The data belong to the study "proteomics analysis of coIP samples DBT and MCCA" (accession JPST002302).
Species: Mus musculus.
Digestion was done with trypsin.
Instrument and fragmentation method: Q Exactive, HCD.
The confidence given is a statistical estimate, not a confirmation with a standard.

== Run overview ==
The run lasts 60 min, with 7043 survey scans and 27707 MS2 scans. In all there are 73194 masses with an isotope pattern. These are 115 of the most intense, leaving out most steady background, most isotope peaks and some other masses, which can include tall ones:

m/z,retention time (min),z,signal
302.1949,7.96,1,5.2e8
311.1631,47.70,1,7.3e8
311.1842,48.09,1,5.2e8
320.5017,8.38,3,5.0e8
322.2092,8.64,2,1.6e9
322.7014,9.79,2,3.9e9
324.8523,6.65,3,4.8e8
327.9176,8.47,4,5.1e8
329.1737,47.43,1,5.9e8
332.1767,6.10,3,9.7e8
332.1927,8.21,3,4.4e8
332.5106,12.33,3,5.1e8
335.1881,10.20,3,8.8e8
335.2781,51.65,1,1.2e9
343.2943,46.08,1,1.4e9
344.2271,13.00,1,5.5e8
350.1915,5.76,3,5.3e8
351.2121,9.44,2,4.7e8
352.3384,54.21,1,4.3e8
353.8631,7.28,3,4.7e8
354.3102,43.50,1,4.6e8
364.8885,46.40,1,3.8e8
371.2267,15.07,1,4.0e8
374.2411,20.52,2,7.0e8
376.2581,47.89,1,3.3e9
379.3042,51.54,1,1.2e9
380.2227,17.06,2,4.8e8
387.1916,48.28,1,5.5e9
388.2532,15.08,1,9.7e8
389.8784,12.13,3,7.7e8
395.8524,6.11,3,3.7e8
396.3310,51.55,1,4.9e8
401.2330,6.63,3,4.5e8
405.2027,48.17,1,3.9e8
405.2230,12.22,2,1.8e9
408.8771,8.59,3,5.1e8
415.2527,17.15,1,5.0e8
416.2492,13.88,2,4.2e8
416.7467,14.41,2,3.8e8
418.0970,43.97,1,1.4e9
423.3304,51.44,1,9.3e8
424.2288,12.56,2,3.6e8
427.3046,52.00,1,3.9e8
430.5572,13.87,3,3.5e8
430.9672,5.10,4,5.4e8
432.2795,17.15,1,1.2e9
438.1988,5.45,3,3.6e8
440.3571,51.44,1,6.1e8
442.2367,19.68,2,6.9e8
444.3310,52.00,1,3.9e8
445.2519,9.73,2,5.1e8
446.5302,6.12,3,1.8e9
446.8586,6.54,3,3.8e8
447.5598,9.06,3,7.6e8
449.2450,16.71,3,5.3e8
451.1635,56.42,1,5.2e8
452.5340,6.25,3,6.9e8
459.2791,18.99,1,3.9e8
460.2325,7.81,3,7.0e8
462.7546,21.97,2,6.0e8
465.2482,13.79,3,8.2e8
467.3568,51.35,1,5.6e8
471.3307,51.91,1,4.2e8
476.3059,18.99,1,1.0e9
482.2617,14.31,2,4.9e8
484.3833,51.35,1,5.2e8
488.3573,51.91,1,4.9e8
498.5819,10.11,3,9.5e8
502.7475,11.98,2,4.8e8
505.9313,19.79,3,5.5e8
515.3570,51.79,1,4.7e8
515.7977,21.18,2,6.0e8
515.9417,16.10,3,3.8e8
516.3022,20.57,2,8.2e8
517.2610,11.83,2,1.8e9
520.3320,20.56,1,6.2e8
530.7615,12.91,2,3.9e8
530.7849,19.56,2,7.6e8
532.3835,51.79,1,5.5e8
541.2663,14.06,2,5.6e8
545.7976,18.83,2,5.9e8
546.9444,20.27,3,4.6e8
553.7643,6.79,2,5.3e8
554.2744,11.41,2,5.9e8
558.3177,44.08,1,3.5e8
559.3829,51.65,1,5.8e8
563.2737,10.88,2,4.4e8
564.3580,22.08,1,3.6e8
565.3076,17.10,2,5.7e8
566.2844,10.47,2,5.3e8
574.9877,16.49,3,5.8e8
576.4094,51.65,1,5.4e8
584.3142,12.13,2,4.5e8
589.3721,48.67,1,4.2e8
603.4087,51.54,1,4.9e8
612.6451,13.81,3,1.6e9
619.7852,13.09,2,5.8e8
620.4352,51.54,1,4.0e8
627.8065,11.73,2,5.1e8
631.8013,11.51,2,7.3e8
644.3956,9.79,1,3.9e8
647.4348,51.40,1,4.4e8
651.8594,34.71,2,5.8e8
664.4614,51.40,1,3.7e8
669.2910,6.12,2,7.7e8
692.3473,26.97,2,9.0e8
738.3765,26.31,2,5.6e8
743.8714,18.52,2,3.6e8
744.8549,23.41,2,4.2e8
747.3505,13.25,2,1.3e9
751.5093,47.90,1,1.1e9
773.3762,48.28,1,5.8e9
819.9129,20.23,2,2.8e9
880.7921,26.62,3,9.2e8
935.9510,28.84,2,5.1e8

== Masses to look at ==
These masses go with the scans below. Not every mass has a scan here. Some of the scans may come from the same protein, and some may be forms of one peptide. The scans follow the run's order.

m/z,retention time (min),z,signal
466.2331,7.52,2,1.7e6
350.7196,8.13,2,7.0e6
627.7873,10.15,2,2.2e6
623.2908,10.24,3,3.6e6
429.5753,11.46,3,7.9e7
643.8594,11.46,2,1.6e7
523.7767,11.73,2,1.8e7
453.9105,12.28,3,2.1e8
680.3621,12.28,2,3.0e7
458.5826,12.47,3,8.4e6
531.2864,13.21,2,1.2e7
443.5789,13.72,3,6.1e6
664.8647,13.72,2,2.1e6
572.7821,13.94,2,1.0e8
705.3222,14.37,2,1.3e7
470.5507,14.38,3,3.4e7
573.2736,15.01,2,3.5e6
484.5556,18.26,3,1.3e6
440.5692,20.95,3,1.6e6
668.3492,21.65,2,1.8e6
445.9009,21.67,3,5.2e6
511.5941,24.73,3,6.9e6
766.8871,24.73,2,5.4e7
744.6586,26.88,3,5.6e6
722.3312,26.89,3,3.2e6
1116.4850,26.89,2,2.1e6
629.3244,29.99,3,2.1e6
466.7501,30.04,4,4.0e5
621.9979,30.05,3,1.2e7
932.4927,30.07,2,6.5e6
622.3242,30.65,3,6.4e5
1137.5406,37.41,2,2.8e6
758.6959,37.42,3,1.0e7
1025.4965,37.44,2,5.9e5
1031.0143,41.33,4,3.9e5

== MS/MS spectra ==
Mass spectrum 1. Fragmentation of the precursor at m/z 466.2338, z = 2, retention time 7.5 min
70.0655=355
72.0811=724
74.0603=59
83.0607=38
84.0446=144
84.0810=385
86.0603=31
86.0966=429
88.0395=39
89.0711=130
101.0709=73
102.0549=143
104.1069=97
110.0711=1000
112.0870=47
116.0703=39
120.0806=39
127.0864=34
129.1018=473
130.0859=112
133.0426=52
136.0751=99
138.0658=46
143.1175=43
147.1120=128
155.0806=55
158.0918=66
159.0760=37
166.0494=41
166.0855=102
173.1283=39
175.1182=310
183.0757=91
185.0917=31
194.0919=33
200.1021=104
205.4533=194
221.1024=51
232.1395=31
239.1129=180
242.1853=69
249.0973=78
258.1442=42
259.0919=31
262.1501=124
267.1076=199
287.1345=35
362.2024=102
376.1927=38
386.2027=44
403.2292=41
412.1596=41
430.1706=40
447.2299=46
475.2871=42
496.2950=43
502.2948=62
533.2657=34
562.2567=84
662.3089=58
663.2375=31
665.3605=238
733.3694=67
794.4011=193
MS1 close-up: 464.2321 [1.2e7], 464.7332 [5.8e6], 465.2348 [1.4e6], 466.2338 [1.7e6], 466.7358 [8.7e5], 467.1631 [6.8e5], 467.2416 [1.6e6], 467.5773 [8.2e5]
Sequence: HQ(deam)YVVER
Assignment confidence: secure, 99%
From: Titin (Ttn, A2ASS6)
Marked peaks: 72.0811 -> imm. V; 84.0446 -> imm. E-18; 102.0549 -> imm. E; 110.0711 -> imm. H; 112.0870 -> imm. R-17; 136.0751 -> imm. Y; 158.0918 -> y1-17; 175.1182 -> y1; 239.1129 -> a2; 249.0973 -> b2-18; 267.1076 -> b2; 287.1345 -> y2-17; 386.2027 -> y3-17; 403.2292 -> y3; 412.1596 -> b3-18; 430.1706 -> b3; 502.2948 -> y4; 665.3605 -> y5; 794.4011 -> y6

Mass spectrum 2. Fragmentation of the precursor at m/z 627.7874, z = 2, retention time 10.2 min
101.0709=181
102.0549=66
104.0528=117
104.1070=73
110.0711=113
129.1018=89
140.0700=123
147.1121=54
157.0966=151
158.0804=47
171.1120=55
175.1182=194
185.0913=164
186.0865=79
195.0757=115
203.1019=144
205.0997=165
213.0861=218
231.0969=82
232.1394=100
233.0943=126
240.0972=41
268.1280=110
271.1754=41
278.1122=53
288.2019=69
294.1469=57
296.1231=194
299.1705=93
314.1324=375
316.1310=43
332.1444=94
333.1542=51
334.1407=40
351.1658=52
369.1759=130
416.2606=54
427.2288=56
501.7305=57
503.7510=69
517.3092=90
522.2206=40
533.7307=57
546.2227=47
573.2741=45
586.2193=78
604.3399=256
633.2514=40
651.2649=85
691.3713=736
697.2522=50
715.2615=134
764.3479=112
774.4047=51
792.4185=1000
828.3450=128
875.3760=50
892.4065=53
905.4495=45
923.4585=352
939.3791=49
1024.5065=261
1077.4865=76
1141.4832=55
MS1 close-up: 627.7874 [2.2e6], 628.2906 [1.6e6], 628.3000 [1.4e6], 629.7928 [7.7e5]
Sequence: IGQQIEM(diox)EM(ox)K
Assignment confidence: uncertain, 40%
From: Titin (Ttn, A2ASS6), if the peptide is right
Marked peaks: 101.0709 -> imm. Q; 102.0549 -> imm. E; 104.0528 -> imm. M; 129.1018 -> y1-18; 147.1121 -> y1; 171.1120 -> b2; 271.1754 -> a3; 294.1469 -> y2; 299.1705 -> b3; 427.2288 -> b4; 522.2206 -> y4-64; 533.7307 -> y8-18^2+; 586.2193 -> y4; 651.2649 -> y5-64; 697.2522 -> y5-18; 715.2615 -> y5; 764.3479 -> y6-64; 828.3450 -> y6; 892.4065 -> y7-64; 939.3791 -> y7-17; 1077.4865 -> y9-64; 1141.4832 -> y9

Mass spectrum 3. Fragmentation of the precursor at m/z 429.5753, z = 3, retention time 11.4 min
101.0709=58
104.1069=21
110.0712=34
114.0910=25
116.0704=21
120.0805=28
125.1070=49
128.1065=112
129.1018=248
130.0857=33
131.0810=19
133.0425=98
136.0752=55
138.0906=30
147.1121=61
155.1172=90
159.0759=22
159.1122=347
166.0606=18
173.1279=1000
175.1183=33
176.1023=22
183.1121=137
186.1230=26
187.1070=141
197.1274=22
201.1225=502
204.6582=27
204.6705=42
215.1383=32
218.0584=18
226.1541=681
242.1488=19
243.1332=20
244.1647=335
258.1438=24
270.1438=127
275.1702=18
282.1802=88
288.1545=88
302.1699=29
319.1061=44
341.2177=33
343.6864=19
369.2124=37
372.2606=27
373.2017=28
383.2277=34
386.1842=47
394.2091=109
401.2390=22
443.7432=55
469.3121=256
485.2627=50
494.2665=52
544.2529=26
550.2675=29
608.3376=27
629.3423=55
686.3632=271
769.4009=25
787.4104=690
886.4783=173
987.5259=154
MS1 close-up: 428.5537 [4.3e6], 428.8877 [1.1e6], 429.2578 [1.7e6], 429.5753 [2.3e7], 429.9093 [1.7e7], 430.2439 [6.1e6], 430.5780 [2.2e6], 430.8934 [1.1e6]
Sequence: LSVTVTGC(cam)PKPK
Assignment confidence: secure, 99%
From: Titin (Ttn, A2ASS6)
Marked peaks: 129.1018 -> y1-18; 130.0857 -> y1-17; 131.0810 -> int(TG-28); 133.0425 -> imm. C(cam); 147.1121 -> y1; 159.0759 -> int(TG); 159.1122 -> int(SV-28); 173.1279 -> a2; 183.1121 -> b2-18; 187.1070 -> int(SV); 201.1225 -> b2; 218.0584 -> int(GC(cam)); 226.1541 -> y2-18; 244.1647 -> y2; 258.1438 -> int(VTG); 270.1438 -> int(SVT-18); 282.1802 -> b3-18; 288.1545 -> int(SVT); 302.1699 -> int(TVT); 319.1061 -> int(TGC(cam)); 343.6864 -> y6^2+; 372.2606 -> y3; 383.2277 -> b4-18; 386.1842 -> int(C(cam)PK); 394.2091 -> y7^2+; 401.2390 -> b4; 443.7432 -> y8^2+; 469.3121 -> y4; 485.2627 -> y9-18^2+; 494.2665 -> y9^2+; 629.3423 -> y5; 686.3632 -> y6; 769.4009 -> y7-18; 787.4104 -> y7; 886.4783 -> y8; 987.5259 -> y9

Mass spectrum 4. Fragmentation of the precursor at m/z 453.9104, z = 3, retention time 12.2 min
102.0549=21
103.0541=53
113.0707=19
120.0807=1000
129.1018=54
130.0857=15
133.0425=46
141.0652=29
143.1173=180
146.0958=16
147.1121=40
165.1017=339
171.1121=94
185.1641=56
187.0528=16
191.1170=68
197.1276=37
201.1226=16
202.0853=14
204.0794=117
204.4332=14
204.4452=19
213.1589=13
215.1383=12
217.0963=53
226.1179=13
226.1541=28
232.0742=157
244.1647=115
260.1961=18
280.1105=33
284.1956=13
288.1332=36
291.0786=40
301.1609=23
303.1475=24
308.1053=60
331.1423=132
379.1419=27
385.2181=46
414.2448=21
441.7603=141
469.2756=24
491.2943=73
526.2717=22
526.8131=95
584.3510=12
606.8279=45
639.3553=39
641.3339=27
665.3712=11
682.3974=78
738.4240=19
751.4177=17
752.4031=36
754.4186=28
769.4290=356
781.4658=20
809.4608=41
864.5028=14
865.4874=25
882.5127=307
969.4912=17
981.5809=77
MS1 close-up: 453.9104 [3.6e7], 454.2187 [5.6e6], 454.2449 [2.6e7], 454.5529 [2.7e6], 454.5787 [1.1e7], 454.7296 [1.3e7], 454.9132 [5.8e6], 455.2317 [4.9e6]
Sequence: FC(cam)AVISGRPQPK
Assignment confidence: secure, 99%
From: Titin (Ttn, A2ASS6)
Marked peaks: 120.0807 -> imm. F; 129.1018 -> y1-18; 130.0857 -> y1-17; 133.0425 -> imm. C(cam); 143.1173 -> int(AV-28); 147.1121 -> y1; 171.1121 -> int(AV); 185.1641 -> int(VI-28); 201.1226 -> int(IS); 204.0794 -> int(C(cam)A-28); 213.1589 -> int(VI); 226.1179 -> int(PQ); 226.1541 -> y2-18; 232.0742 -> int(C(cam)A); 244.1647 -> y2; 280.1105 -> a2; 284.1956 -> int(AVI); 301.1609 -> int(SGR); 308.1053 -> b2; 331.1423 -> int(C(cam)AV); 379.1419 -> b3; 385.2181 -> y7^2+; 414.2448 -> int(ISGR); 441.7603 -> y8^2+; 469.2756 -> y4; 491.2943 -> y9^2+; 526.8131 -> y10^2+; 606.8279 -> y11^2+; 665.3712 -> y6-17; 682.3974 -> y6; 751.4177 -> y7-18; 752.4031 -> y7-17; 769.4290 -> y7; 864.5028 -> y8-18; 865.4874 -> y8-17; 882.5127 -> y8; 981.5809 -> y9

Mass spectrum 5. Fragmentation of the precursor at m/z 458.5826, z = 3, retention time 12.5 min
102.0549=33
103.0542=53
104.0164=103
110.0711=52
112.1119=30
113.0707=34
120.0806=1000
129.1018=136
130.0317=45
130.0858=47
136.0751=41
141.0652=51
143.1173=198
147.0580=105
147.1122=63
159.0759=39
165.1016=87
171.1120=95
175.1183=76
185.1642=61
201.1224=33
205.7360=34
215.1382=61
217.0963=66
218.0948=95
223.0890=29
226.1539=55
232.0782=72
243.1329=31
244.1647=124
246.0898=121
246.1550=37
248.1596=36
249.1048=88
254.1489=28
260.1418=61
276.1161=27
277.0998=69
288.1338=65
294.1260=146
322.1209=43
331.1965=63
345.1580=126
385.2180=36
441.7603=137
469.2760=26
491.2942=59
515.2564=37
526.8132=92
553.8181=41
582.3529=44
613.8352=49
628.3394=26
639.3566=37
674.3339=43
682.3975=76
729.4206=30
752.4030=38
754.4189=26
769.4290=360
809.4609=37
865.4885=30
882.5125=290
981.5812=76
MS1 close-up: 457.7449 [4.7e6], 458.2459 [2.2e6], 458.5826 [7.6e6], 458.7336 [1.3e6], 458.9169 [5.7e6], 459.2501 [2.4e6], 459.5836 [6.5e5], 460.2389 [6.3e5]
Compared with scan 4, this peptide measures about 14.02 Da heavier. Recurring here: scan 4's y6, y7, y7^2+, y8, y8^2+, y9, y9^2+ and y10^2+. Shifted by that mass, divided by the ion's charge: scan 4's b2 to 322.1209, y11^2+ to 613.8352.
Sequence: FC(pam)AVISGRPQPK
Assignment confidence: probable, 90%
From: Titin (Ttn, A2ASS6)
Marked peaks: 120.0806 -> imm. F; 129.1018 -> y1-18; 130.0858 -> y1-17; 143.1173 -> int(AV-28); 147.1122 -> y1; 171.1120 -> int(AV); 201.1224 -> int(IS); 218.0948 -> int(C(pam)A-28); 226.1539 -> y2-18; 244.1647 -> y2; 246.0898 -> int(C(pam)A); 294.1260 -> a2; 322.1209 -> b2; 345.1580 -> int(C(pam)AV); 385.2180 -> y7^2+; 441.7603 -> y8^2+; 469.2760 -> y4; 491.2942 -> y9^2+; 526.8132 -> y10^2+; 613.8352 -> y11^2+; 674.3339 -> b6-18; 682.3975 -> y6; 752.4030 -> y7-17; 769.4290 -> y7; 865.4885 -> y8-17; 882.5125 -> y8; 981.5812 -> y9

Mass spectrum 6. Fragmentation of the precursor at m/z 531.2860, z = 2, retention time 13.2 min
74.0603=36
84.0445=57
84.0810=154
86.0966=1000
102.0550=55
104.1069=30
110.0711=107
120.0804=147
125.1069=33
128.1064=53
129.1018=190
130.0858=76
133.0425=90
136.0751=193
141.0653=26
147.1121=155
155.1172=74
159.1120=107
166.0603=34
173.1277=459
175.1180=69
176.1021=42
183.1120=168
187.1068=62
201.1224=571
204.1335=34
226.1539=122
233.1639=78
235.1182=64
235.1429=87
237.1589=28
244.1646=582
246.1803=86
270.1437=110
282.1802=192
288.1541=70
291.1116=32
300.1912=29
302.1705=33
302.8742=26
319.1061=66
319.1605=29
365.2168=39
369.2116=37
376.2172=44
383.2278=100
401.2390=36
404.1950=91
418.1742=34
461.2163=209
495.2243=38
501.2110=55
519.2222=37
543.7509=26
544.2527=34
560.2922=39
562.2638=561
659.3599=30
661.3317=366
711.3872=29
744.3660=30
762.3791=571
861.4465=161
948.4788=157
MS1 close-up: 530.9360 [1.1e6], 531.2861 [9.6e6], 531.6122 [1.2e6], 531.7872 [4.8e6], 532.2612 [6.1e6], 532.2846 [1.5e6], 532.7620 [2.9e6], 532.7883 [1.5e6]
Compared with scan 3, this peptide measures about 225.15 Da lighter. The peaks in common include scan 3's b2, b4, y1 and y2. Shifted by that mass: scan 3's y5 to 404.1950 (y3 here), y6 to 461.2163 (y4 here), y7 to 562.2638 (y5 here), y8 to 661.3317 (y6 here), y9 to 762.3791 (y7 here).
Sequence: LSVTVTGC(cam)PK
Assignment confidence: secure, 99%
From: Titin (Ttn, A2ASS6)
Marked peaks: 74.0603 -> imm. T; 84.0810 -> imm. K-17; 86.0966 -> imm. L/I; 129.1018 -> y1-18; 130.0858 -> y1-17; 133.0425 -> imm. C(cam); 147.1121 -> y1; 159.1120 -> int(SV-28); 173.1277 -> a2; 183.1120 -> b2-18; 187.1068 -> int(SV); 201.1224 -> b2; 226.1539 -> y2-18; 244.1646 -> y2; 270.1437 -> int(SVT-18); 282.1802 -> b3-18; 288.1541 -> int(SVT); 300.1912 -> b3; 302.1705 -> int(TVT); 319.1061 -> int(TGC(cam)); 383.2278 -> b4-18; 401.2390 -> b4; 404.1950 -> y3; 418.1742 -> int(VTGC(cam)); 461.2163 -> y4; 544.2527 -> y5-18; 562.2638 -> y5; 661.3317 -> y6; 744.3660 -> y7-18; 762.3791 -> y7; 861.4465 -> y8; 948.4788 -> y9

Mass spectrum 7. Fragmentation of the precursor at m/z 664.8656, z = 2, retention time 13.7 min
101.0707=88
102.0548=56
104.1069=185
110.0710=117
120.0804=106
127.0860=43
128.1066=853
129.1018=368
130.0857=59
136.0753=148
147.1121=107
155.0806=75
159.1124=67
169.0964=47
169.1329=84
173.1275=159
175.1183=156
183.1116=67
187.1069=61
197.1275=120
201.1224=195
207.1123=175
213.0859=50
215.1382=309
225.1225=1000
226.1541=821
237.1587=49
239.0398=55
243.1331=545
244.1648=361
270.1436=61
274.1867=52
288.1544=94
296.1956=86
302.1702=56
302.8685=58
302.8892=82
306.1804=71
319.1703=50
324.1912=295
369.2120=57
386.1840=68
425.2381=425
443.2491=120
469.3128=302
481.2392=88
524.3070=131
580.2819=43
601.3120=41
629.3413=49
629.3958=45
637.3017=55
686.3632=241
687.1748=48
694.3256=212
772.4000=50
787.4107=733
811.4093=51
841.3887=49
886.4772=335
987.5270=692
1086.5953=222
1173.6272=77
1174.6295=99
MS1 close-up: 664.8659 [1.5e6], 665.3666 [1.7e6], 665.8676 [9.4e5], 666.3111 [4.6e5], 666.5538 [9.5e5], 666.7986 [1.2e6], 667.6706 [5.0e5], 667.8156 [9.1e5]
Compared with scan 3, the neutral mass is about 42.01 Da heavier. The peaks in common include that scan's y1, y2, y4, y5, y6, y7, y8 and y9. Shifted by that mass: scan 3's b2 to 243.1331, b4 to 443.2491.
Sequence: (ac)-LSVTVTGC(cam)PKPK
Assignment confidence: probable, 85%
From: Titin (Ttn, A2ASS6)
Marked peaks: 128.1066 -> a1; 129.1018 -> y1-18; 130.0857 -> y1-17; 147.1121 -> y1; 159.1124 -> int(SV-28); 169.0964 -> int(SV-18); 173.1275 -> int(VT-28); 183.1116 -> int(VT-18); 187.1069 -> int(SV); 201.1224 -> int(VT); 215.1382 -> a2; 225.1225 -> b2-18; 226.1541 -> y2-18; 243.1331 -> b2; 244.1648 -> y2; 270.1436 -> int(SVT-18); 288.1544 -> int(SVT); 302.1702 -> int(TVT); 324.1912 -> b3-18; 386.1840 -> int(C(cam)PK); 425.2381 -> b4-18; 443.2491 -> b4; 469.3128 -> y4; 524.3070 -> b5-18; 629.3413 -> y5; 686.3632 -> y6; 787.4107 -> y7; 886.4772 -> y8; 987.5270 -> y9; 1086.5953 -> y10; 1173.6272 -> y11; 1174.6295 -> y11 isotope

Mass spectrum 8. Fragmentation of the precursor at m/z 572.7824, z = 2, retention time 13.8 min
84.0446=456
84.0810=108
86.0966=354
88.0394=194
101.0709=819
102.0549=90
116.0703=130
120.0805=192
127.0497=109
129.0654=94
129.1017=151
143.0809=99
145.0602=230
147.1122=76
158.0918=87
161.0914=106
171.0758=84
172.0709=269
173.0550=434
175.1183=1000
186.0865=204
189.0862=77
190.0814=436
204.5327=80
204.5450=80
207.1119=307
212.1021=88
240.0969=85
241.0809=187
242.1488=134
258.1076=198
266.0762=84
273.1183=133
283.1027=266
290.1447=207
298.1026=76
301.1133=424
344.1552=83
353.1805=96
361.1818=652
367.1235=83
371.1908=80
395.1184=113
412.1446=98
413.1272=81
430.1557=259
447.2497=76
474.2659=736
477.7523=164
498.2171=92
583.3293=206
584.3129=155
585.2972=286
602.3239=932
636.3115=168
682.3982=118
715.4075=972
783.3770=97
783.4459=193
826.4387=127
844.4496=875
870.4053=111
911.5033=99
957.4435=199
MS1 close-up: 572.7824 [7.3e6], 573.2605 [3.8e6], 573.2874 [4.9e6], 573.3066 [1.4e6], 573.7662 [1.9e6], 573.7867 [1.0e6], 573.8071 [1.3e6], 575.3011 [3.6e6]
Sequence: DGQELQIADR
Assignment confidence: secure, 99%
From: Titin (Ttn, A2ASS6)
Marked peaks: 84.0446 -> imm. E-18; 86.0966 -> imm. L/I; 88.0394 -> a1; 101.0709 -> imm. Q; 102.0549 -> imm. E; 145.0602 -> a2; 158.0918 -> y1-17; 173.0550 -> b2; 175.1183 -> y1; 186.0865 -> int(GQ); 240.0969 -> int(QE-18); 242.1488 -> int(LQ); 258.1076 -> int(QE); 273.1183 -> a3; 283.1027 -> b3-18; 290.1447 -> y2; 301.1133 -> b3; 344.1552 -> y3-17; 353.1805 -> int(QEL-18); 361.1818 -> y3; 371.1908 -> int(QEL); 412.1446 -> b4-18; 413.1272 -> b4-17; 430.1557 -> b4; 474.2659 -> y4; 477.7523 -> y8-18^2+; 584.3129 -> y5-18; 585.2972 -> y5-17; 602.3239 -> y5; 715.4075 -> y6; 826.4387 -> y7-18; 844.4496 -> y7

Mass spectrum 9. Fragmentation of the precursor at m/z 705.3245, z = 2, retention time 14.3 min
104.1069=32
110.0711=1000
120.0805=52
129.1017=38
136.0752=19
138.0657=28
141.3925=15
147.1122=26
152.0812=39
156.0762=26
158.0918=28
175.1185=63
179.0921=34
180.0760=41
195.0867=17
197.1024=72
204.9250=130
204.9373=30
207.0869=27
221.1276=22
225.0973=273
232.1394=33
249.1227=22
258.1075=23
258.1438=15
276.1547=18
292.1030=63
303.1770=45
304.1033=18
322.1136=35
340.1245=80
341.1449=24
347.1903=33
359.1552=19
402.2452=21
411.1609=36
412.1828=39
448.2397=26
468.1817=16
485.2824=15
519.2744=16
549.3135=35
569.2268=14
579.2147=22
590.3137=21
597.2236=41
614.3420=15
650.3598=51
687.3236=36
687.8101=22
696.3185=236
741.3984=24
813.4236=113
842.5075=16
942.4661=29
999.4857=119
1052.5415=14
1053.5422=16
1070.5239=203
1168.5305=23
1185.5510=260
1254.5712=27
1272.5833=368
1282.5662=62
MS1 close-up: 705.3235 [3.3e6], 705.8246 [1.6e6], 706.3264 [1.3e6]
Sequence: HSDAGEYTFVAGR
Assignment confidence: secure, 99%
From: Titin (Ttn, A2ASS6)
Marked peaks: 110.0711 -> imm. H; 120.0805 -> imm. F; 136.0752 -> imm. Y; 158.0918 -> y1-17; 175.1185 -> y1; 197.1024 -> a2; 207.0869 -> b2-18; 221.1276 -> int(TF-28); 225.0973 -> b2; 232.1394 -> y2; 249.1227 -> int(TF); 258.1075 -> int(AGE); 303.1770 -> y3; 322.1136 -> b3-18; 340.1245 -> b3; 402.2452 -> y4; 411.1609 -> b4; 412.1828 -> int(YTF); 468.1817 -> b5; 549.3135 -> y5; 569.2268 -> a6; 579.2147 -> b6-18; 597.2236 -> b6; 650.3598 -> y6; 696.3185 -> p-18^2+; 813.4236 -> y7; 942.4661 -> y8; 999.4857 -> y9; 1070.5239 -> y10; 1168.5305 -> y11-17; 1185.5510 -> y11; 1254.5712 -> y12-18; 1272.5833 -> y12

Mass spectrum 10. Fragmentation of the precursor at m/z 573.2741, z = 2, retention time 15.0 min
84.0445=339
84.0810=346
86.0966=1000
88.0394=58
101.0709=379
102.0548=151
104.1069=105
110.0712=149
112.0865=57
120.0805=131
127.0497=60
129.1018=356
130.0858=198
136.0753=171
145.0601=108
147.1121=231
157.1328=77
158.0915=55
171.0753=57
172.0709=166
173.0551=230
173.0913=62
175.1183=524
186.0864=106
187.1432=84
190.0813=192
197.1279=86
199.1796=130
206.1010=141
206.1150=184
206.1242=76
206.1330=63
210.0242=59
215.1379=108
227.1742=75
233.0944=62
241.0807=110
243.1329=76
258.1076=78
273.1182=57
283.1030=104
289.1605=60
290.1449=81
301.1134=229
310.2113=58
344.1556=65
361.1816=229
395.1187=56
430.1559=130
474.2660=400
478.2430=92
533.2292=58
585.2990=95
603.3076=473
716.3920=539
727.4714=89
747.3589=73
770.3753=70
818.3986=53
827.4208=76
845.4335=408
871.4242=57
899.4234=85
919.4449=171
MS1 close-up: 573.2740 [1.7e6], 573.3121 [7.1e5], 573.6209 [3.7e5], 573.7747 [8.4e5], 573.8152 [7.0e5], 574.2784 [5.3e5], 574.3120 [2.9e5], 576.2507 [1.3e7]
Against scan 8, the neutral mass is about 0.98 Da heavier. The peaks in common include scan 8's b2, b3, b4, y1, y2, y3 and y4. Moved by the same mass: scan 8's y5 to 603.3076, y6 to 716.3920, y7 to 845.4335.
Sequence: DGQELQ(deam)IADR
Assignment confidence: secure, 99%
From: Titin (Ttn, A2ASS6)
Marked peaks: 84.0445 -> imm. E-18; 86.0966 -> imm. L/I; 88.0394 -> a1; 101.0709 -> imm. Q; 102.0548 -> imm. E; 112.0865 -> imm. R-17; 145.0601 -> a2; 158.0915 -> y1-17; 173.0551 -> b2; 175.1183 -> y1; 186.0864 -> int(GQ); 215.1379 -> int(EL-28); 243.1329 -> int(EL); 258.1076 -> int(QE); 273.1182 -> a3; 283.1030 -> b3-18; 290.1449 -> y2; 301.1134 -> b3; 344.1556 -> y3-17; 361.1816 -> y3; 430.1559 -> b4; 474.2660 -> y4; 478.2430 -> y8-18^2+; 585.2990 -> y5-18; 603.3076 -> y5; 716.3920 -> y6; 827.4208 -> y7-18; 845.4335 -> y7

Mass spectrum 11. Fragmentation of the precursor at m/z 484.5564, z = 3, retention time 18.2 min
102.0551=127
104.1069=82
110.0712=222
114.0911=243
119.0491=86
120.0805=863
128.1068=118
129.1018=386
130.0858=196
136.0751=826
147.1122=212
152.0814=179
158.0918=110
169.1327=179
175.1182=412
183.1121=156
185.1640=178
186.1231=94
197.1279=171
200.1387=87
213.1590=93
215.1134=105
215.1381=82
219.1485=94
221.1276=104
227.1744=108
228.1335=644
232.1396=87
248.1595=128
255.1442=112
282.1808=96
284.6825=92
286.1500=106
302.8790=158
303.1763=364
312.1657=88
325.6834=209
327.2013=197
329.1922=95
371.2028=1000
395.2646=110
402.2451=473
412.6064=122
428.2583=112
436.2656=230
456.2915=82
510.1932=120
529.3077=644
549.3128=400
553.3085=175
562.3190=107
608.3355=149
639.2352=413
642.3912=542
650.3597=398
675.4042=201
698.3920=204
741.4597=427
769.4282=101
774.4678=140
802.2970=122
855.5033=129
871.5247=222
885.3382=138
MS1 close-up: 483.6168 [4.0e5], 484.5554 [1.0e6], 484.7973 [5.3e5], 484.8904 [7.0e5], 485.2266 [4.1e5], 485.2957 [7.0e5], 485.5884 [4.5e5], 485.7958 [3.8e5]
Compared with scan 9, the neutral mass is about 42.01 Da heavier. Shared peaks include scan 9's y1, y2, y3, y4, y5 and y6. Moved by the same mass: scan 9's b5 to 510.1932, b6 to 639.2352.
Sequence: (ac)-HSDAGEYTFVAGR
Assignment confidence: favoured, 65%
From: Titin (Ttn, A2ASS6), if the peptide is right
Marked peaks: 102.0551 -> imm. E; 110.0712 -> imm. H; 120.0805 -> imm. F; 136.0751 -> imm. Y; 152.0814 -> a1; 158.0918 -> y1-17; 175.1182 -> y1; 215.1134 -> y2-17; 228.1335 -> int(VAG); 232.1396 -> y2; 286.1500 -> y3-17; 303.1763 -> y3; 325.6834 -> y6^2+; 402.2451 -> y4; 510.1932 -> b5; 549.3128 -> y5; 639.2352 -> b6; 650.3597 -> y6; 802.2970 -> b7; 885.3382 -> b8-18

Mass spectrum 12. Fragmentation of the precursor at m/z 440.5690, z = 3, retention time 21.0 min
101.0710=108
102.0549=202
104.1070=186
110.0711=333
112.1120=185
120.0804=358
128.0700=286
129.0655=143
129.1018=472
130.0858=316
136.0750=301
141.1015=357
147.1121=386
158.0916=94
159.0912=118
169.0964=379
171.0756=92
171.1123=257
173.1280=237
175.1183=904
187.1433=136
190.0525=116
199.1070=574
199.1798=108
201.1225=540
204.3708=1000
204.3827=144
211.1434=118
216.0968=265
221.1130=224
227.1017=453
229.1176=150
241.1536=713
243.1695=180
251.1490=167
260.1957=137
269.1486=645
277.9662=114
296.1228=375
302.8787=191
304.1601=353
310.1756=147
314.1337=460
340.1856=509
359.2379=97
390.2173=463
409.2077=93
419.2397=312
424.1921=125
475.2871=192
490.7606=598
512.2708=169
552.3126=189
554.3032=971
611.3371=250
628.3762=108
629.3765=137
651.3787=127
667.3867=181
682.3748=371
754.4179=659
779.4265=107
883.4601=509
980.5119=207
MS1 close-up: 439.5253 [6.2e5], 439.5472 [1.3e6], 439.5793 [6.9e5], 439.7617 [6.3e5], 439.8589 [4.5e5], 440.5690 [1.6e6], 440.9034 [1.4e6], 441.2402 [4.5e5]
Sequence: (+26)-LEAPESILHER
Assignment confidence: probable, 85%
From: Titin (Ttn, A2ASS6)
Marked peaks: 102.0549 -> imm. E; 110.0711 -> imm. H; 112.1120 -> a1; 158.0916 -> y1-17; 175.1183 -> y1; 221.1130 -> y3^2+; 241.1536 -> a2; 269.1486 -> b2; 296.1228 -> int(PES-18); 304.1601 -> y2; 314.1337 -> int(PES); 340.1856 -> b3; 424.1921 -> y3-17; 490.7606 -> y8^2+; 554.3032 -> y4; 667.3867 -> y5; 754.4179 -> y6; 883.4601 -> y7; 980.5119 -> y8

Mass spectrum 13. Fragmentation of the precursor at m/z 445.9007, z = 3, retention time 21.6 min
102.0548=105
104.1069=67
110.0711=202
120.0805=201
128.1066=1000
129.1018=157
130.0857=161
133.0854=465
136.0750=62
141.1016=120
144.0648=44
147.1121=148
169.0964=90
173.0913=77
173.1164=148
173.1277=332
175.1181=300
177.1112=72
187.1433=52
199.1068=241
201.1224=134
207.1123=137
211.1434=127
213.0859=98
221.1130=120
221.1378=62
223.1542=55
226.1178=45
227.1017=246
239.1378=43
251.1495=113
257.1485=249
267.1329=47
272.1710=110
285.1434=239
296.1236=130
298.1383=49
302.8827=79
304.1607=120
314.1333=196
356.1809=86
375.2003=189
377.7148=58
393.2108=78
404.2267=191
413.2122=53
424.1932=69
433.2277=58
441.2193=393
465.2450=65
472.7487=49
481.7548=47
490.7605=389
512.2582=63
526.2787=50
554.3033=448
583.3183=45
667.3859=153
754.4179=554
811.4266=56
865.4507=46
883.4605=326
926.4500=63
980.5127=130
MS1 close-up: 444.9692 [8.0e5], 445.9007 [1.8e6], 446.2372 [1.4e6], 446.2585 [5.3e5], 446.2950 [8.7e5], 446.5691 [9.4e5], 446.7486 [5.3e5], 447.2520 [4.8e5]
Relative to scan 12, the neutral mass is about 16.00 Da heavier. The peaks in common include that scan's y2, y3^2+, y4, y5, y6, y7, y8 and y8^2+. Moved by the same mass: that scan's b2 to 285.1434, b3 to 356.1809.
Sequence: (ac)-LEAPESILHER
Assignment confidence: probable, 85%
From: Titin (Ttn, A2ASS6)
Marked peaks: 102.0548 -> imm. E; 110.0711 -> imm. H; 128.1066 -> a1; 141.1016 -> int(AP-28); 169.0964 -> int(AP); 173.1277 -> int(SI-28); 175.1181 -> y1; 199.1068 -> int(PE-28); 201.1224 -> int(SI); 221.1130 -> y3^2+; 223.1542 -> int(LH-28); 227.1017 -> int(PE); 251.1495 -> int(LH); 257.1485 -> a2; 267.1329 -> b2-18; 285.1434 -> b2; 296.1236 -> int(PES-18); 298.1383 -> int(EAP); 304.1607 -> y2; 314.1333 -> int(PES); 356.1809 -> b3; 377.7148 -> y6^2+; 424.1932 -> y3-17; 433.2277 -> y7-18^2+; 441.2193 -> y3; 481.7548 -> y8-18^2+; 490.7605 -> y8^2+; 526.2787 -> y9^2+; 554.3033 -> y4; 667.3859 -> y5; 754.4179 -> y6; 865.4507 -> y7-18; 883.4605 -> y7; 980.5127 -> y8

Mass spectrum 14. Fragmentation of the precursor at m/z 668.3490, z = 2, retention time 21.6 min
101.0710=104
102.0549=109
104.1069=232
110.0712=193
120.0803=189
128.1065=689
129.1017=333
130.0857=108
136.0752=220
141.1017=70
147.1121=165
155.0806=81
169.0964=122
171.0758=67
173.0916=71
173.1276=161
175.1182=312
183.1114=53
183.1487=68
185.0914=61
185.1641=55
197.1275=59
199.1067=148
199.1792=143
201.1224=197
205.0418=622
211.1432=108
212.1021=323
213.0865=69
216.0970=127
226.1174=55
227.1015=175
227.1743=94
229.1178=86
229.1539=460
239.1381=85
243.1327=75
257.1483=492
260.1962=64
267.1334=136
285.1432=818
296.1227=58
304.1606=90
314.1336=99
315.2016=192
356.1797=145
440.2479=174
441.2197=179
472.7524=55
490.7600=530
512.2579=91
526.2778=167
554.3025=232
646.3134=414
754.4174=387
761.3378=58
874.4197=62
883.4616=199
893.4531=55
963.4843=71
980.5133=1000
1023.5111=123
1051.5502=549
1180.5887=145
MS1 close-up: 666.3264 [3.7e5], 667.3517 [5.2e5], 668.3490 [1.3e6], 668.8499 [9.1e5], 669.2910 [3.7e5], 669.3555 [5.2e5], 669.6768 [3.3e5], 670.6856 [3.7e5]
The same neutral mass as scan 13, at another charge and at about the same time. Shared peaks include scan 13's y2, y3, y4, y6, y7, y8, y8^2+ and y9^2+.
Sequence: (ac)-LEAPESILHER
Assignment confidence: favoured, 80%
From: Titin (Ttn, A2ASS6), if the peptide is right
Marked peaks: 102.0549 -> imm. E; 110.0712 -> imm. H; 128.1065 -> a1; 141.1017 -> int(AP-28); 169.0964 -> int(AP); 173.1276 -> int(SI-28); 175.1182 -> y1; 183.1114 -> int(SI-18); 199.1067 -> int(PE-28); 199.1792 -> int(IL-28); 201.1224 -> int(SI); 227.1015 -> int(PE); 227.1743 -> int(IL); 257.1483 -> a2; 267.1334 -> b2-18; 285.1432 -> b2; 296.1227 -> int(PES-18); 304.1606 -> y2; 314.1336 -> int(PES); 356.1797 -> b3; 441.2197 -> y3; 490.7600 -> y8^2+; 526.2778 -> y9^2+; 554.3025 -> y4; 754.4174 -> y6; 883.4616 -> y7; 963.4843 -> y8-17; 980.5133 -> y8; 1051.5502 -> y9; 1180.5887 -> y10

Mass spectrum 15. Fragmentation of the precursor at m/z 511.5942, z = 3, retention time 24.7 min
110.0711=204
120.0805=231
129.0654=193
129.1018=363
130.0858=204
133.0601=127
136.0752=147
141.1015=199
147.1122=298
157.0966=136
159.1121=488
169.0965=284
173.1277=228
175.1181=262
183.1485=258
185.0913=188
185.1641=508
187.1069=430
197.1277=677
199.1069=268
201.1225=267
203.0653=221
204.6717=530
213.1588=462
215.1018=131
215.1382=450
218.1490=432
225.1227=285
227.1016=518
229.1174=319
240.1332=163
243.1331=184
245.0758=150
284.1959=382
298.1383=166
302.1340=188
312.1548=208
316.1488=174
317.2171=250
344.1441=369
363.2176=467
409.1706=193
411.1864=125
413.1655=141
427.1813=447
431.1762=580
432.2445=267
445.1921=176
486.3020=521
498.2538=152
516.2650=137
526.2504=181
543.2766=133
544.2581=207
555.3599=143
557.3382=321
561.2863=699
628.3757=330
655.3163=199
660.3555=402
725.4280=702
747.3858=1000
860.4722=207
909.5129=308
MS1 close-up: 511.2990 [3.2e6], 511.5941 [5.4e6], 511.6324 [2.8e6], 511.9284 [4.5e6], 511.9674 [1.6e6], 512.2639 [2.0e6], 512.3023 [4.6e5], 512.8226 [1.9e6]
Sequence: EISDVEISVEDVAK
Assignment confidence: secure, 99%
From: Titin (Ttn, A2ASS6)
Marked peaks: 129.1018 -> y1-18; 130.0858 -> y1-17; 147.1122 -> y1; 159.1121 -> y3^2+; 201.1225 -> y2-17; 215.1382 -> a2; 218.1490 -> y2; 225.1227 -> b2-18; 243.1331 -> b2; 298.1383 -> int(ISD-18); 302.1340 -> int(SDV); 312.1548 -> b3-18; 316.1488 -> int(ISD); 317.2171 -> y3; 344.1441 -> int(DVE); 427.1813 -> b4-18; 431.1762 -> int(SDVE); 432.2445 -> y4; 445.1921 -> b4; 516.2650 -> a5; 526.2504 -> b5-18; 543.2766 -> y5-18; 544.2581 -> b5; 561.2863 -> y5; 660.3555 -> y6; 747.3858 -> y7; 860.4722 -> y8
Likely interfering peptide: VLALPEPSPAAPTLR [z=3] - 175.1181 -> y1; 213.1588 -> b2; 284.1959 -> b3; 486.3020 -> y4; 557.3382 -> y5; 628.3757 -> y6; 725.4280 -> y7; 909.5129 -> y9

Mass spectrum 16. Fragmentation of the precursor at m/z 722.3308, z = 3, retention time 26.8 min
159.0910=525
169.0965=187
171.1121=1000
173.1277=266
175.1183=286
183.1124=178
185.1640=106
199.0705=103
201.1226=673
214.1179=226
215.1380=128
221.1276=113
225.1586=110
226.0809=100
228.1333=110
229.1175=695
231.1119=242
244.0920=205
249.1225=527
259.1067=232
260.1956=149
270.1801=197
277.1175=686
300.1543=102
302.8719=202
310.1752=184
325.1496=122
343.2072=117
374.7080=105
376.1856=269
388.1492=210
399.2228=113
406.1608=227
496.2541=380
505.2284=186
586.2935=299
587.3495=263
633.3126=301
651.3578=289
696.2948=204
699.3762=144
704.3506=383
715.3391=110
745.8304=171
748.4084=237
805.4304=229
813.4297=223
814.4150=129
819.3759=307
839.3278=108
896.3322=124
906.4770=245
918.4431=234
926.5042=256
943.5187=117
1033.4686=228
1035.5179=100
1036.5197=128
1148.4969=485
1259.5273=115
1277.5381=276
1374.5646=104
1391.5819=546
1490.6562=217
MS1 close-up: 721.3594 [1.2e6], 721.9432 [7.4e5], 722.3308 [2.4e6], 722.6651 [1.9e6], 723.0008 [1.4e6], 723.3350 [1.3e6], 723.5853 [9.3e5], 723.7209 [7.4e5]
Sequence: AVVEFEVNEDDVDAHWYK
Assignment confidence: secure, 99%
From: Titin (Ttn, A2ASS6)
Marked peaks: 159.0910 -> imm. W; 171.1121 -> b2; 270.1801 -> b3; 310.1752 -> y2; 376.1856 -> int(VEF); 388.1492 -> int(EFE-18); 399.2228 -> b4; 406.1608 -> int(EFE); 496.2541 -> y3; 505.2284 -> int(VEFE); 633.3126 -> y4; 696.2948 -> y11^2+; 704.3506 -> y5; 745.8304 -> y12^2+; 819.3759 -> y6; 918.4431 -> y7; 1033.4686 -> y8; 1148.4969 -> y9; 1259.5273 -> y10-18; 1277.5381 -> y10; 1374.5646 -> y11-17; 1391.5819 -> y11; 1490.6562 -> y12

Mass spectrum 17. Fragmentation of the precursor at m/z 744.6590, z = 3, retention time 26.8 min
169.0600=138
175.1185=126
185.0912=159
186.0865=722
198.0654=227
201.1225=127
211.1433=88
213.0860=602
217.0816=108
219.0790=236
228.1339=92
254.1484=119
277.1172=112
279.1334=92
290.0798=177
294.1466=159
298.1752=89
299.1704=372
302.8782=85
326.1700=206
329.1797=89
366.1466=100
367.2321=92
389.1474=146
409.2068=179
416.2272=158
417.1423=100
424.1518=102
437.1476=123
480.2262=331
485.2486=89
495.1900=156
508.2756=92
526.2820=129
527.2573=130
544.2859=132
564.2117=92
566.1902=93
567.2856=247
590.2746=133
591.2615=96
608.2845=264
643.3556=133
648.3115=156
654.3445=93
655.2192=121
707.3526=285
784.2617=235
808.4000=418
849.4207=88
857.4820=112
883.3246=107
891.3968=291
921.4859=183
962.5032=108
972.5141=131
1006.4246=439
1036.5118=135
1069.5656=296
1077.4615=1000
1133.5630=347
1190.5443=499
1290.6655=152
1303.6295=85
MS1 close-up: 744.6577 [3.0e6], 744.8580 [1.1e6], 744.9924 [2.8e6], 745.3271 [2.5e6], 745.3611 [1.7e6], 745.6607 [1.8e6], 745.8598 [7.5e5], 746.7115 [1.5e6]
Sequence: AM(ox)FEC(cam)EVSEPDITVQWM(ox)K
Assignment confidence: secure, 99%
From: Titin (Ttn, A2ASS6)
Marked peaks: 219.0790 -> b2; 277.1172 -> y2-17; 294.1466 -> y2; 326.1700 -> int(PDI); 329.1797 -> int(TVQ); 366.1466 -> b3; 389.1474 -> int(C(cam)EV); 416.2272 -> y3-64; 424.1518 -> int(M(ox)FE); 437.1476 -> int(FEC(cam)); 480.2262 -> y3; 495.1900 -> b4; 526.2820 -> int(PDITV); 544.2859 -> y4-64; 566.1902 -> int(FEC(cam)E); 567.2856 -> y9^2+; 590.2746 -> y4-18; 591.2615 -> y4-17; 608.2845 -> y4; 643.3556 -> y5-64; 654.3445 -> int(PDITVQ); 655.2192 -> b5; 707.3526 -> y5; 784.2617 -> b6; 808.4000 -> y6; 857.4820 -> y7-64; 883.3246 -> b7; 921.4859 -> y7; 972.5141 -> y8-64; 1036.5118 -> y8; 1069.5656 -> y9-64; 1133.5630 -> y9

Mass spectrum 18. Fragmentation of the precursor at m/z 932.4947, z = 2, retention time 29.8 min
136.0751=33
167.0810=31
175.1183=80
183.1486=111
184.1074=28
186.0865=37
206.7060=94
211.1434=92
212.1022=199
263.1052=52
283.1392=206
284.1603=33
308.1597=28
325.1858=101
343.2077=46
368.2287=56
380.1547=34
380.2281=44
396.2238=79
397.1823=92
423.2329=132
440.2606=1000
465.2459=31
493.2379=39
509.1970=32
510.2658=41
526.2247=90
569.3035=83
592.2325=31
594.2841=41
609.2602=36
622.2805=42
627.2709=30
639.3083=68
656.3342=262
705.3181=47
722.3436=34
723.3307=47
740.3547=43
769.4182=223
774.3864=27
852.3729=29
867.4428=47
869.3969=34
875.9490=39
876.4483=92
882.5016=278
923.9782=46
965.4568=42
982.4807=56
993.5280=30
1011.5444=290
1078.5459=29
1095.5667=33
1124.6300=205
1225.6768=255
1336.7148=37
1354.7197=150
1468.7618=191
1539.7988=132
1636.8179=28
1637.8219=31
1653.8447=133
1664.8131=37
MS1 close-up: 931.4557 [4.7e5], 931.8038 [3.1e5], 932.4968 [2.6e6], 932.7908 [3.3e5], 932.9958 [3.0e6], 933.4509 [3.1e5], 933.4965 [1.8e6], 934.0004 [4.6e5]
Sequence: LPNANETLELLSEPPAR
Assignment confidence: secure, 99%
From: Titin (Ttn, A2ASS6)
Marked peaks: 175.1183 -> y1; 183.1486 -> a2; 184.1074 -> int(PN-28); 186.0865 -> int(NA); 211.1434 -> b2; 212.1022 -> int(PN); 283.1392 -> int(PNA); 308.1597 -> b3-17; 325.1858 -> b3; 343.2077 -> y3; 368.2287 -> a4; 396.2238 -> b4; 397.1823 -> int(PNAN); 423.2329 -> y4-17; 440.2606 -> y4; 493.2379 -> b5-17; 510.2658 -> b5; 526.2247 -> int(PNANE); 569.3035 -> y5; 622.2805 -> b6-17; 627.2709 -> int(PNANET); 639.3083 -> b6; 656.3342 -> y6; 722.3436 -> b7-18; 723.3307 -> b7-17; 740.3547 -> b7; 769.4182 -> y7; 867.4428 -> y16-17^2+; 875.9490 -> y16^2+; 882.5016 -> y8; 923.9782 -> p-17^2+; 965.4568 -> b9-17; 982.4807 -> b9; 993.5280 -> y9-18; 1011.5444 -> y9; 1078.5459 -> b10-17; 1095.5667 -> b10; 1124.6300 -> y10; 1225.6768 -> y11; 1336.7148 -> y12-18; 1354.7197 -> y12; 1468.7618 -> y13; 1539.7988 -> y14; 1636.8179 -> y15-17; 1637.8219 -> y15-17 isotope; 1653.8447 -> y15

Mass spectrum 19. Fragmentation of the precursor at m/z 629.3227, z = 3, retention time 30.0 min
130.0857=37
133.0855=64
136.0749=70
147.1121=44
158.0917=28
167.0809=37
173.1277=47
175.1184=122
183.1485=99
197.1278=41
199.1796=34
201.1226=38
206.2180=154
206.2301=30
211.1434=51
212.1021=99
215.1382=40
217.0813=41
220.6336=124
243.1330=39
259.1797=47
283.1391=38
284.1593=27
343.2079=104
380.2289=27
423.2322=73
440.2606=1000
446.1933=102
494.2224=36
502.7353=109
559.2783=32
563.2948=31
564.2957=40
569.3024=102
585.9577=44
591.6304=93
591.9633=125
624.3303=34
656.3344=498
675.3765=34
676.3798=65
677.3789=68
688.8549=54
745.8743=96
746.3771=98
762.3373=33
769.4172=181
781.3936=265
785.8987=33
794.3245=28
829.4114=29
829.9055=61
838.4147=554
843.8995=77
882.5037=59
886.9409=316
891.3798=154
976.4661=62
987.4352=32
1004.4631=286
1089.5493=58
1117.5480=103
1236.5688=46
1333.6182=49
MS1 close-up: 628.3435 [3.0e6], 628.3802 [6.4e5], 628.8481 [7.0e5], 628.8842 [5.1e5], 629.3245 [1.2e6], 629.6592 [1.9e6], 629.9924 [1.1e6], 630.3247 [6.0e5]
Relative to scan 18, the neutral mass is about 21.97 Da heavier. Shared peaks include scan 18's b2, y1, y3, y4, y5, y6, y7 and y8. Shifted by that mass, divided by the ion's charge: that scan's b7 to 762.3373, b9 to 1004.4631, b10 to 1117.5480, y16^2+ to 886.9409.
Sequence: LPNANETLELLSEPPAR with a sodium ion in place of a proton (+21.982 Da) (unlocalised)
Assignment confidence: probable, 90%
From: Titin (Ttn, A2ASS6)
Marked peaks: 158.0917 -> y1-17; 173.1277 -> int(LS-28); 175.1184 -> y1; 183.1485 -> a2; 197.1278 -> int(TL-18); 201.1226 -> int(LS); 211.1434 -> b2; 212.1021 -> int(PN); 215.1382 -> int(TL); 217.0813 -> int(SE); 220.6336 -> y4^2+; 243.1330 -> int(LE); 283.1391 -> int(PNA); 343.2079 -> y3; 423.2322 -> y4-17; 440.2606 -> y4; 559.2783 -> y15^3+; 569.3024 -> y5; 591.6304 -> y16^3+; 591.9633 -> y16^3+ isotope; 656.3344 -> y6; 688.8549 -> y12^2+; 745.8743 -> y13^2+; 746.3771 -> y13^2+ isotope; 762.3373 -> b7; 769.4172 -> y7; 781.3936 -> y14^2+; 829.4114 -> y15-18^2+; 829.9055 -> y15-17^2+; 838.4147 -> y15^2+; 882.5037 -> y8; 886.9409 -> y16^2+; 976.4661 -> a9; 987.4352 -> b9-17; 1004.4631 -> b9; 1089.5493 -> a10; 1117.5480 -> b10

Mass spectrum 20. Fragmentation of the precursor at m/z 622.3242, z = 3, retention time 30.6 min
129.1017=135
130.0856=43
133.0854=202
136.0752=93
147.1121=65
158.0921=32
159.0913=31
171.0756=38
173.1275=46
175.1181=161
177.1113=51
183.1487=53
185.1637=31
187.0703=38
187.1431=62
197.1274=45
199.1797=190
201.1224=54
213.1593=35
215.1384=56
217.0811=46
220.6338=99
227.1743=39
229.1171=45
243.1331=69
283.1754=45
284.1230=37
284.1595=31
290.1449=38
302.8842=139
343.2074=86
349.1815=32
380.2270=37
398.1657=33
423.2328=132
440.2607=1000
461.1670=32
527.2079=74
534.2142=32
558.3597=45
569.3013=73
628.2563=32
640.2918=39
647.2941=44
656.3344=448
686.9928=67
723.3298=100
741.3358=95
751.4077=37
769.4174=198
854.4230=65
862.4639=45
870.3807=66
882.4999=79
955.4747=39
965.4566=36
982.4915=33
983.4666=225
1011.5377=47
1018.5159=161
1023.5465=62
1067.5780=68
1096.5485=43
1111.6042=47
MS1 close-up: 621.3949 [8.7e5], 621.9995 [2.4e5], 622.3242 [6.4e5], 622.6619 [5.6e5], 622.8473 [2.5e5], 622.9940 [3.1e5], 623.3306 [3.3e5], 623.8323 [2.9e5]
Sequence: LPNAN(deam)ETLELLSEPPAR
Assignment confidence: uncertain, 50%
Could also be: LPN(deam)ANETLELLSEPPAR - uncertain, 45%
The peaks do not settle the modification site.
From: Titin (Ttn, A2ASS6)
Marked peaks for the first candidate: 158.0921 -> y1-17; 173.1275 -> int(LS-28); 175.1181 -> y1; 183.1487 -> a2; 187.0703 -> int(AN(deam)); 187.1431 -> int(TL-28); 197.1274 -> int(TL-18); 199.1797 -> int(LL-28); 201.1224 -> int(LS); 215.1384 -> int(TL); 217.0811 -> int(SE); 220.6338 -> y4^2+; 227.1743 -> int(LL); 243.1331 -> int(LE); 343.2074 -> y3; 398.1657 -> int(PNAN(deam)); 423.2328 -> y4-17; 440.2607 -> y4; 527.2079 -> int(PNAN(deam)E); 569.3013 -> y5; 628.2563 -> int(PNAN(deam)ET); 640.2918 -> b6; 656.3344 -> y6; 723.3298 -> b7-18; 741.3358 -> b7; 751.4077 -> y7-18; 769.4174 -> y7; 854.4230 -> b8; 882.4999 -> y8; 955.4747 -> a9; 965.4566 -> b9-18; 983.4666 -> b9; 1011.5377 -> y9; 1096.5485 -> b10

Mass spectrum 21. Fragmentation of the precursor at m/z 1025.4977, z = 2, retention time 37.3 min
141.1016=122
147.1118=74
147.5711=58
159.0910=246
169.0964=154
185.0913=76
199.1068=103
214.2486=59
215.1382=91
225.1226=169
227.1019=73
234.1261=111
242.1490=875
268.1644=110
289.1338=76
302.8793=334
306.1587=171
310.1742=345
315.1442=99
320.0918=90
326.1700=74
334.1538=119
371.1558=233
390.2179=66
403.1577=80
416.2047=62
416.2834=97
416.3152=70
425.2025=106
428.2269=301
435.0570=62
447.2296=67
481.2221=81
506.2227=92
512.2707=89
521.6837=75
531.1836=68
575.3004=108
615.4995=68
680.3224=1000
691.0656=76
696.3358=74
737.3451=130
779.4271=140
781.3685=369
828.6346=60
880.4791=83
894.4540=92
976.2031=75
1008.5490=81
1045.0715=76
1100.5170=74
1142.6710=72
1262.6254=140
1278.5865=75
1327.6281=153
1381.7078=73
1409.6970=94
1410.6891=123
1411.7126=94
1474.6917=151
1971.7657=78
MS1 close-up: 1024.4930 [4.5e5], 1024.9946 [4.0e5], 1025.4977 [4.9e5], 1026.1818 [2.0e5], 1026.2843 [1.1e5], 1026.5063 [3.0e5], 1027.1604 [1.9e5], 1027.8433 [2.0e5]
Sequence: IQWFFN(deam)GM(ox)LLTPSADYK isolated at M+2
Assignment confidence: probable, 90%
From: Titin (Ttn, A2ASS6)
Marked peaks: 147.1118 -> y1; 159.0910 -> imm. W; 185.0913 -> int(PS); 199.1068 -> int(TP); 215.1382 -> int(LT); 225.1226 -> b2-17; 242.1490 -> b2; 306.1587 -> int(WF-28); 310.1742 -> y2; 315.1442 -> int(QW); 320.0918 -> int(N(deam)GM(ox)); 334.1538 -> int(WF); 371.1558 -> int(PSAD); 425.2025 -> y3; 428.2269 -> b3; 481.2221 -> int(WFF); 575.3004 -> b4; 680.3224 -> y6; 737.3451 -> y13^2+; 781.3685 -> y7; 894.4540 -> y8; 1262.6254 -> y12-64; 1409.6970 -> y13-64; 1410.6891 -> y13-64 isotope

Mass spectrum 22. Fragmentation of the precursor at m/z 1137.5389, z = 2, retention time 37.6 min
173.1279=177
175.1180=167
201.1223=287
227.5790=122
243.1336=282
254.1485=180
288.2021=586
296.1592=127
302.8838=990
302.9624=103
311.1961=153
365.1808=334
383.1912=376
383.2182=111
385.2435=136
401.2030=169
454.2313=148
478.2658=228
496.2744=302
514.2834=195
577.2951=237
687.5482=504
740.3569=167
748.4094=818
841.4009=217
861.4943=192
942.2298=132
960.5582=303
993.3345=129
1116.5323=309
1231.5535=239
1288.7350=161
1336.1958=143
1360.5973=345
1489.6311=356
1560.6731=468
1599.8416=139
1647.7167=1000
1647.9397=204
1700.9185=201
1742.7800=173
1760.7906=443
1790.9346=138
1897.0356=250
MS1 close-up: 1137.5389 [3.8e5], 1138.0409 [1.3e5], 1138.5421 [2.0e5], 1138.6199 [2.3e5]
Sequence: EIASLLSAEEDFQTYSSDLR
Assignment confidence: secure, 99%
From: Titin (Ttn, A2ASS6)
Marked peaks: 173.1279 -> int(SL-28); 175.1180 -> y1; 201.1223 -> int(SL); 243.1336 -> b2; 288.2021 -> y2; 296.1592 -> b3-18; 383.1912 -> b4-18; 385.2435 -> int(IASL); 401.2030 -> b4; 496.2744 -> b5-18; 514.2834 -> b5; 577.2951 -> y5; 740.3569 -> y6; 841.4009 -> y7; 1116.5323 -> y9; 1231.5535 -> y10; 1360.5973 -> y11; 1489.6311 -> y12; 1560.6731 -> y13; 1647.7167 -> y14; 1742.7800 -> y15-18; 1760.7906 -> y15

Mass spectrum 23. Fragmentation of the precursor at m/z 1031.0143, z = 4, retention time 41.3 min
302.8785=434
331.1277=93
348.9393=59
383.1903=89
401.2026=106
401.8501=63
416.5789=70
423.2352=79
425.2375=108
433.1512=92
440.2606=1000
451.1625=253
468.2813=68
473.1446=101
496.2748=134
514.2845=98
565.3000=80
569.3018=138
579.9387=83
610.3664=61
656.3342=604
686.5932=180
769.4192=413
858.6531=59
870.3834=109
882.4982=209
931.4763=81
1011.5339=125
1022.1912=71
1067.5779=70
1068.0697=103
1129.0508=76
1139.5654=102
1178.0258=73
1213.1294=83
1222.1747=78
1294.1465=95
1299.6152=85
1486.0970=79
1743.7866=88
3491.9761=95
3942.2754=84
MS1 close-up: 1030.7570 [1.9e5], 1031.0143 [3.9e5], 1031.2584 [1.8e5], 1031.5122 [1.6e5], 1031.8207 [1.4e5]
Sequence: EIASLLSAEEDFQTYSSDLRLPNAN(deam)ETLELLSEPPAR isolated at M+1
Assignment confidence: outside chance, 30%
Could also be: EIASLLSAEEDFQTYSSDLRLPN(deam)ANETLELLSEPPAR isolated at M+1 - outside chance, 30%; EIASLLSAEEDFQTYSSDLRLPNANETLELLSEPPAR isolated at M+2 - outside chance, 25%
A deamidated peptide is hard to tell from a heavier isotope of the unmodified one.
From: Titin (Ttn, A2ASS6)
Marked peaks for the first candidate: 383.1903 -> b4-18; 401.2026 -> b4; 423.2352 -> y4-17; 440.2606 -> y4; 496.2748 -> b5-18; 514.2845 -> b5; 569.3018 -> y5; 656.3342 -> y6; 769.4192 -> y7; 882.4982 -> y8; 1011.5339 -> y9; 1067.5779 -> y19^2+

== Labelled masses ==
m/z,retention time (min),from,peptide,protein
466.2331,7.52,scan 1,HQ(deam)YVVER,Ttn
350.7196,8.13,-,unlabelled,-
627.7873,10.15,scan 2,IGQQIEM(diox)EM(ox)K (only a guess),"Ttn, if the peptide is right"
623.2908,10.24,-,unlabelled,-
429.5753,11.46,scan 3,LSVTVTGC(cam)PKPK,Ttn
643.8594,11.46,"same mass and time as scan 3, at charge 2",LSVTVTGC(cam)PKPK,Ttn
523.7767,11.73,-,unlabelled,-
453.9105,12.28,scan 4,FC(cam)AVISGRPQPK,Ttn
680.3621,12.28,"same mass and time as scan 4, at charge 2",FC(cam)AVISGRPQPK,Ttn
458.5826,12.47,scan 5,FC(pam)AVISGRPQPK,Ttn
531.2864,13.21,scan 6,LSVTVTGC(cam)PK,Ttn
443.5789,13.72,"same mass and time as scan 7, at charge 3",(ac)-LSVTVTGC(cam)PKPK,Ttn
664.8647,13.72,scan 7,(ac)-LSVTVTGC(cam)PKPK,Ttn
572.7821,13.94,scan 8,DGQELQIADR,Ttn
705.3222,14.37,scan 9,HSDAGEYTFVAGR,Ttn
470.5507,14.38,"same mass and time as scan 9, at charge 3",HSDAGEYTFVAGR,Ttn
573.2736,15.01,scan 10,DGQELQ(deam)IADR,Ttn
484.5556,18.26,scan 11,(ac)-HSDAGEYTFVAGR (uncertain),"Ttn, if the peptide is right"
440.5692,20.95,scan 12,(+26)-LEAPESILHER,Ttn
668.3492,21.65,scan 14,(ac)-LEAPESILHER (uncertain),"Ttn, if the peptide is right"
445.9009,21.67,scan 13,(ac)-LEAPESILHER,Ttn
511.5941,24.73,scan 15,EISDVEISVEDVAK,Ttn
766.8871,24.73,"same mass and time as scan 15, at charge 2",EISDVEISVEDVAK,Ttn
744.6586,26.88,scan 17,AM(ox)FEC(cam)EVSEPDITVQWM(ox)K,Ttn
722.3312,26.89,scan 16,AVVEFEVNEDDVDAHWYK,Ttn
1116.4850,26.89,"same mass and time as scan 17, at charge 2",AM(ox)FEC(cam)EVSEPDITVQWM(ox)K,Ttn
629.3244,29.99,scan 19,"LPNANETLELLSEPPAR, carrying a sodium ion in place of a proton (+21.982 Da) at an undetermined site",Ttn
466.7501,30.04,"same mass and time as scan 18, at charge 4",LPNANETLELLSEPPAR,Ttn
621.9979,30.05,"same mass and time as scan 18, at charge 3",LPNANETLELLSEPPAR,Ttn
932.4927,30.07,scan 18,LPNANETLELLSEPPAR,Ttn
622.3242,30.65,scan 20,LPNAN(deam)ETLELLSEPPAR (site uncertain),Ttn
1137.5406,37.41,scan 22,EIASLLSAEEDFQTYSSDLR,Ttn
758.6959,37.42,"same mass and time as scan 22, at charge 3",EIASLLSAEEDFQTYSSDLR,Ttn
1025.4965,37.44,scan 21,IQWFFN(deam)GM(ox)LLTPSADYK isolated at M+2,Ttn
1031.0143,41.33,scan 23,EIASLLSAEEDFQTYSSDLRLPNAN(deam)ETLELLSEPPAR isolated at M+1 (uncertain),Ttn

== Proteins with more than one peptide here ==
- Scans 1, 3, 4, 5, 6, 7, 8, 9, 10, 12, 13, 15, 16, 17, 18, 19, 20, 21, 22 and 23: 14 peptides of Titin (Ttn, A2ASS6). These scans cover residues 3081-3108, 3170-3187, 3200-3206, 3218-3230, 3264-3275, 3439-3449, 3460-3496 and 3514-3556 of its 35213 residues. Scans 2, 11 and 14 may belong here too.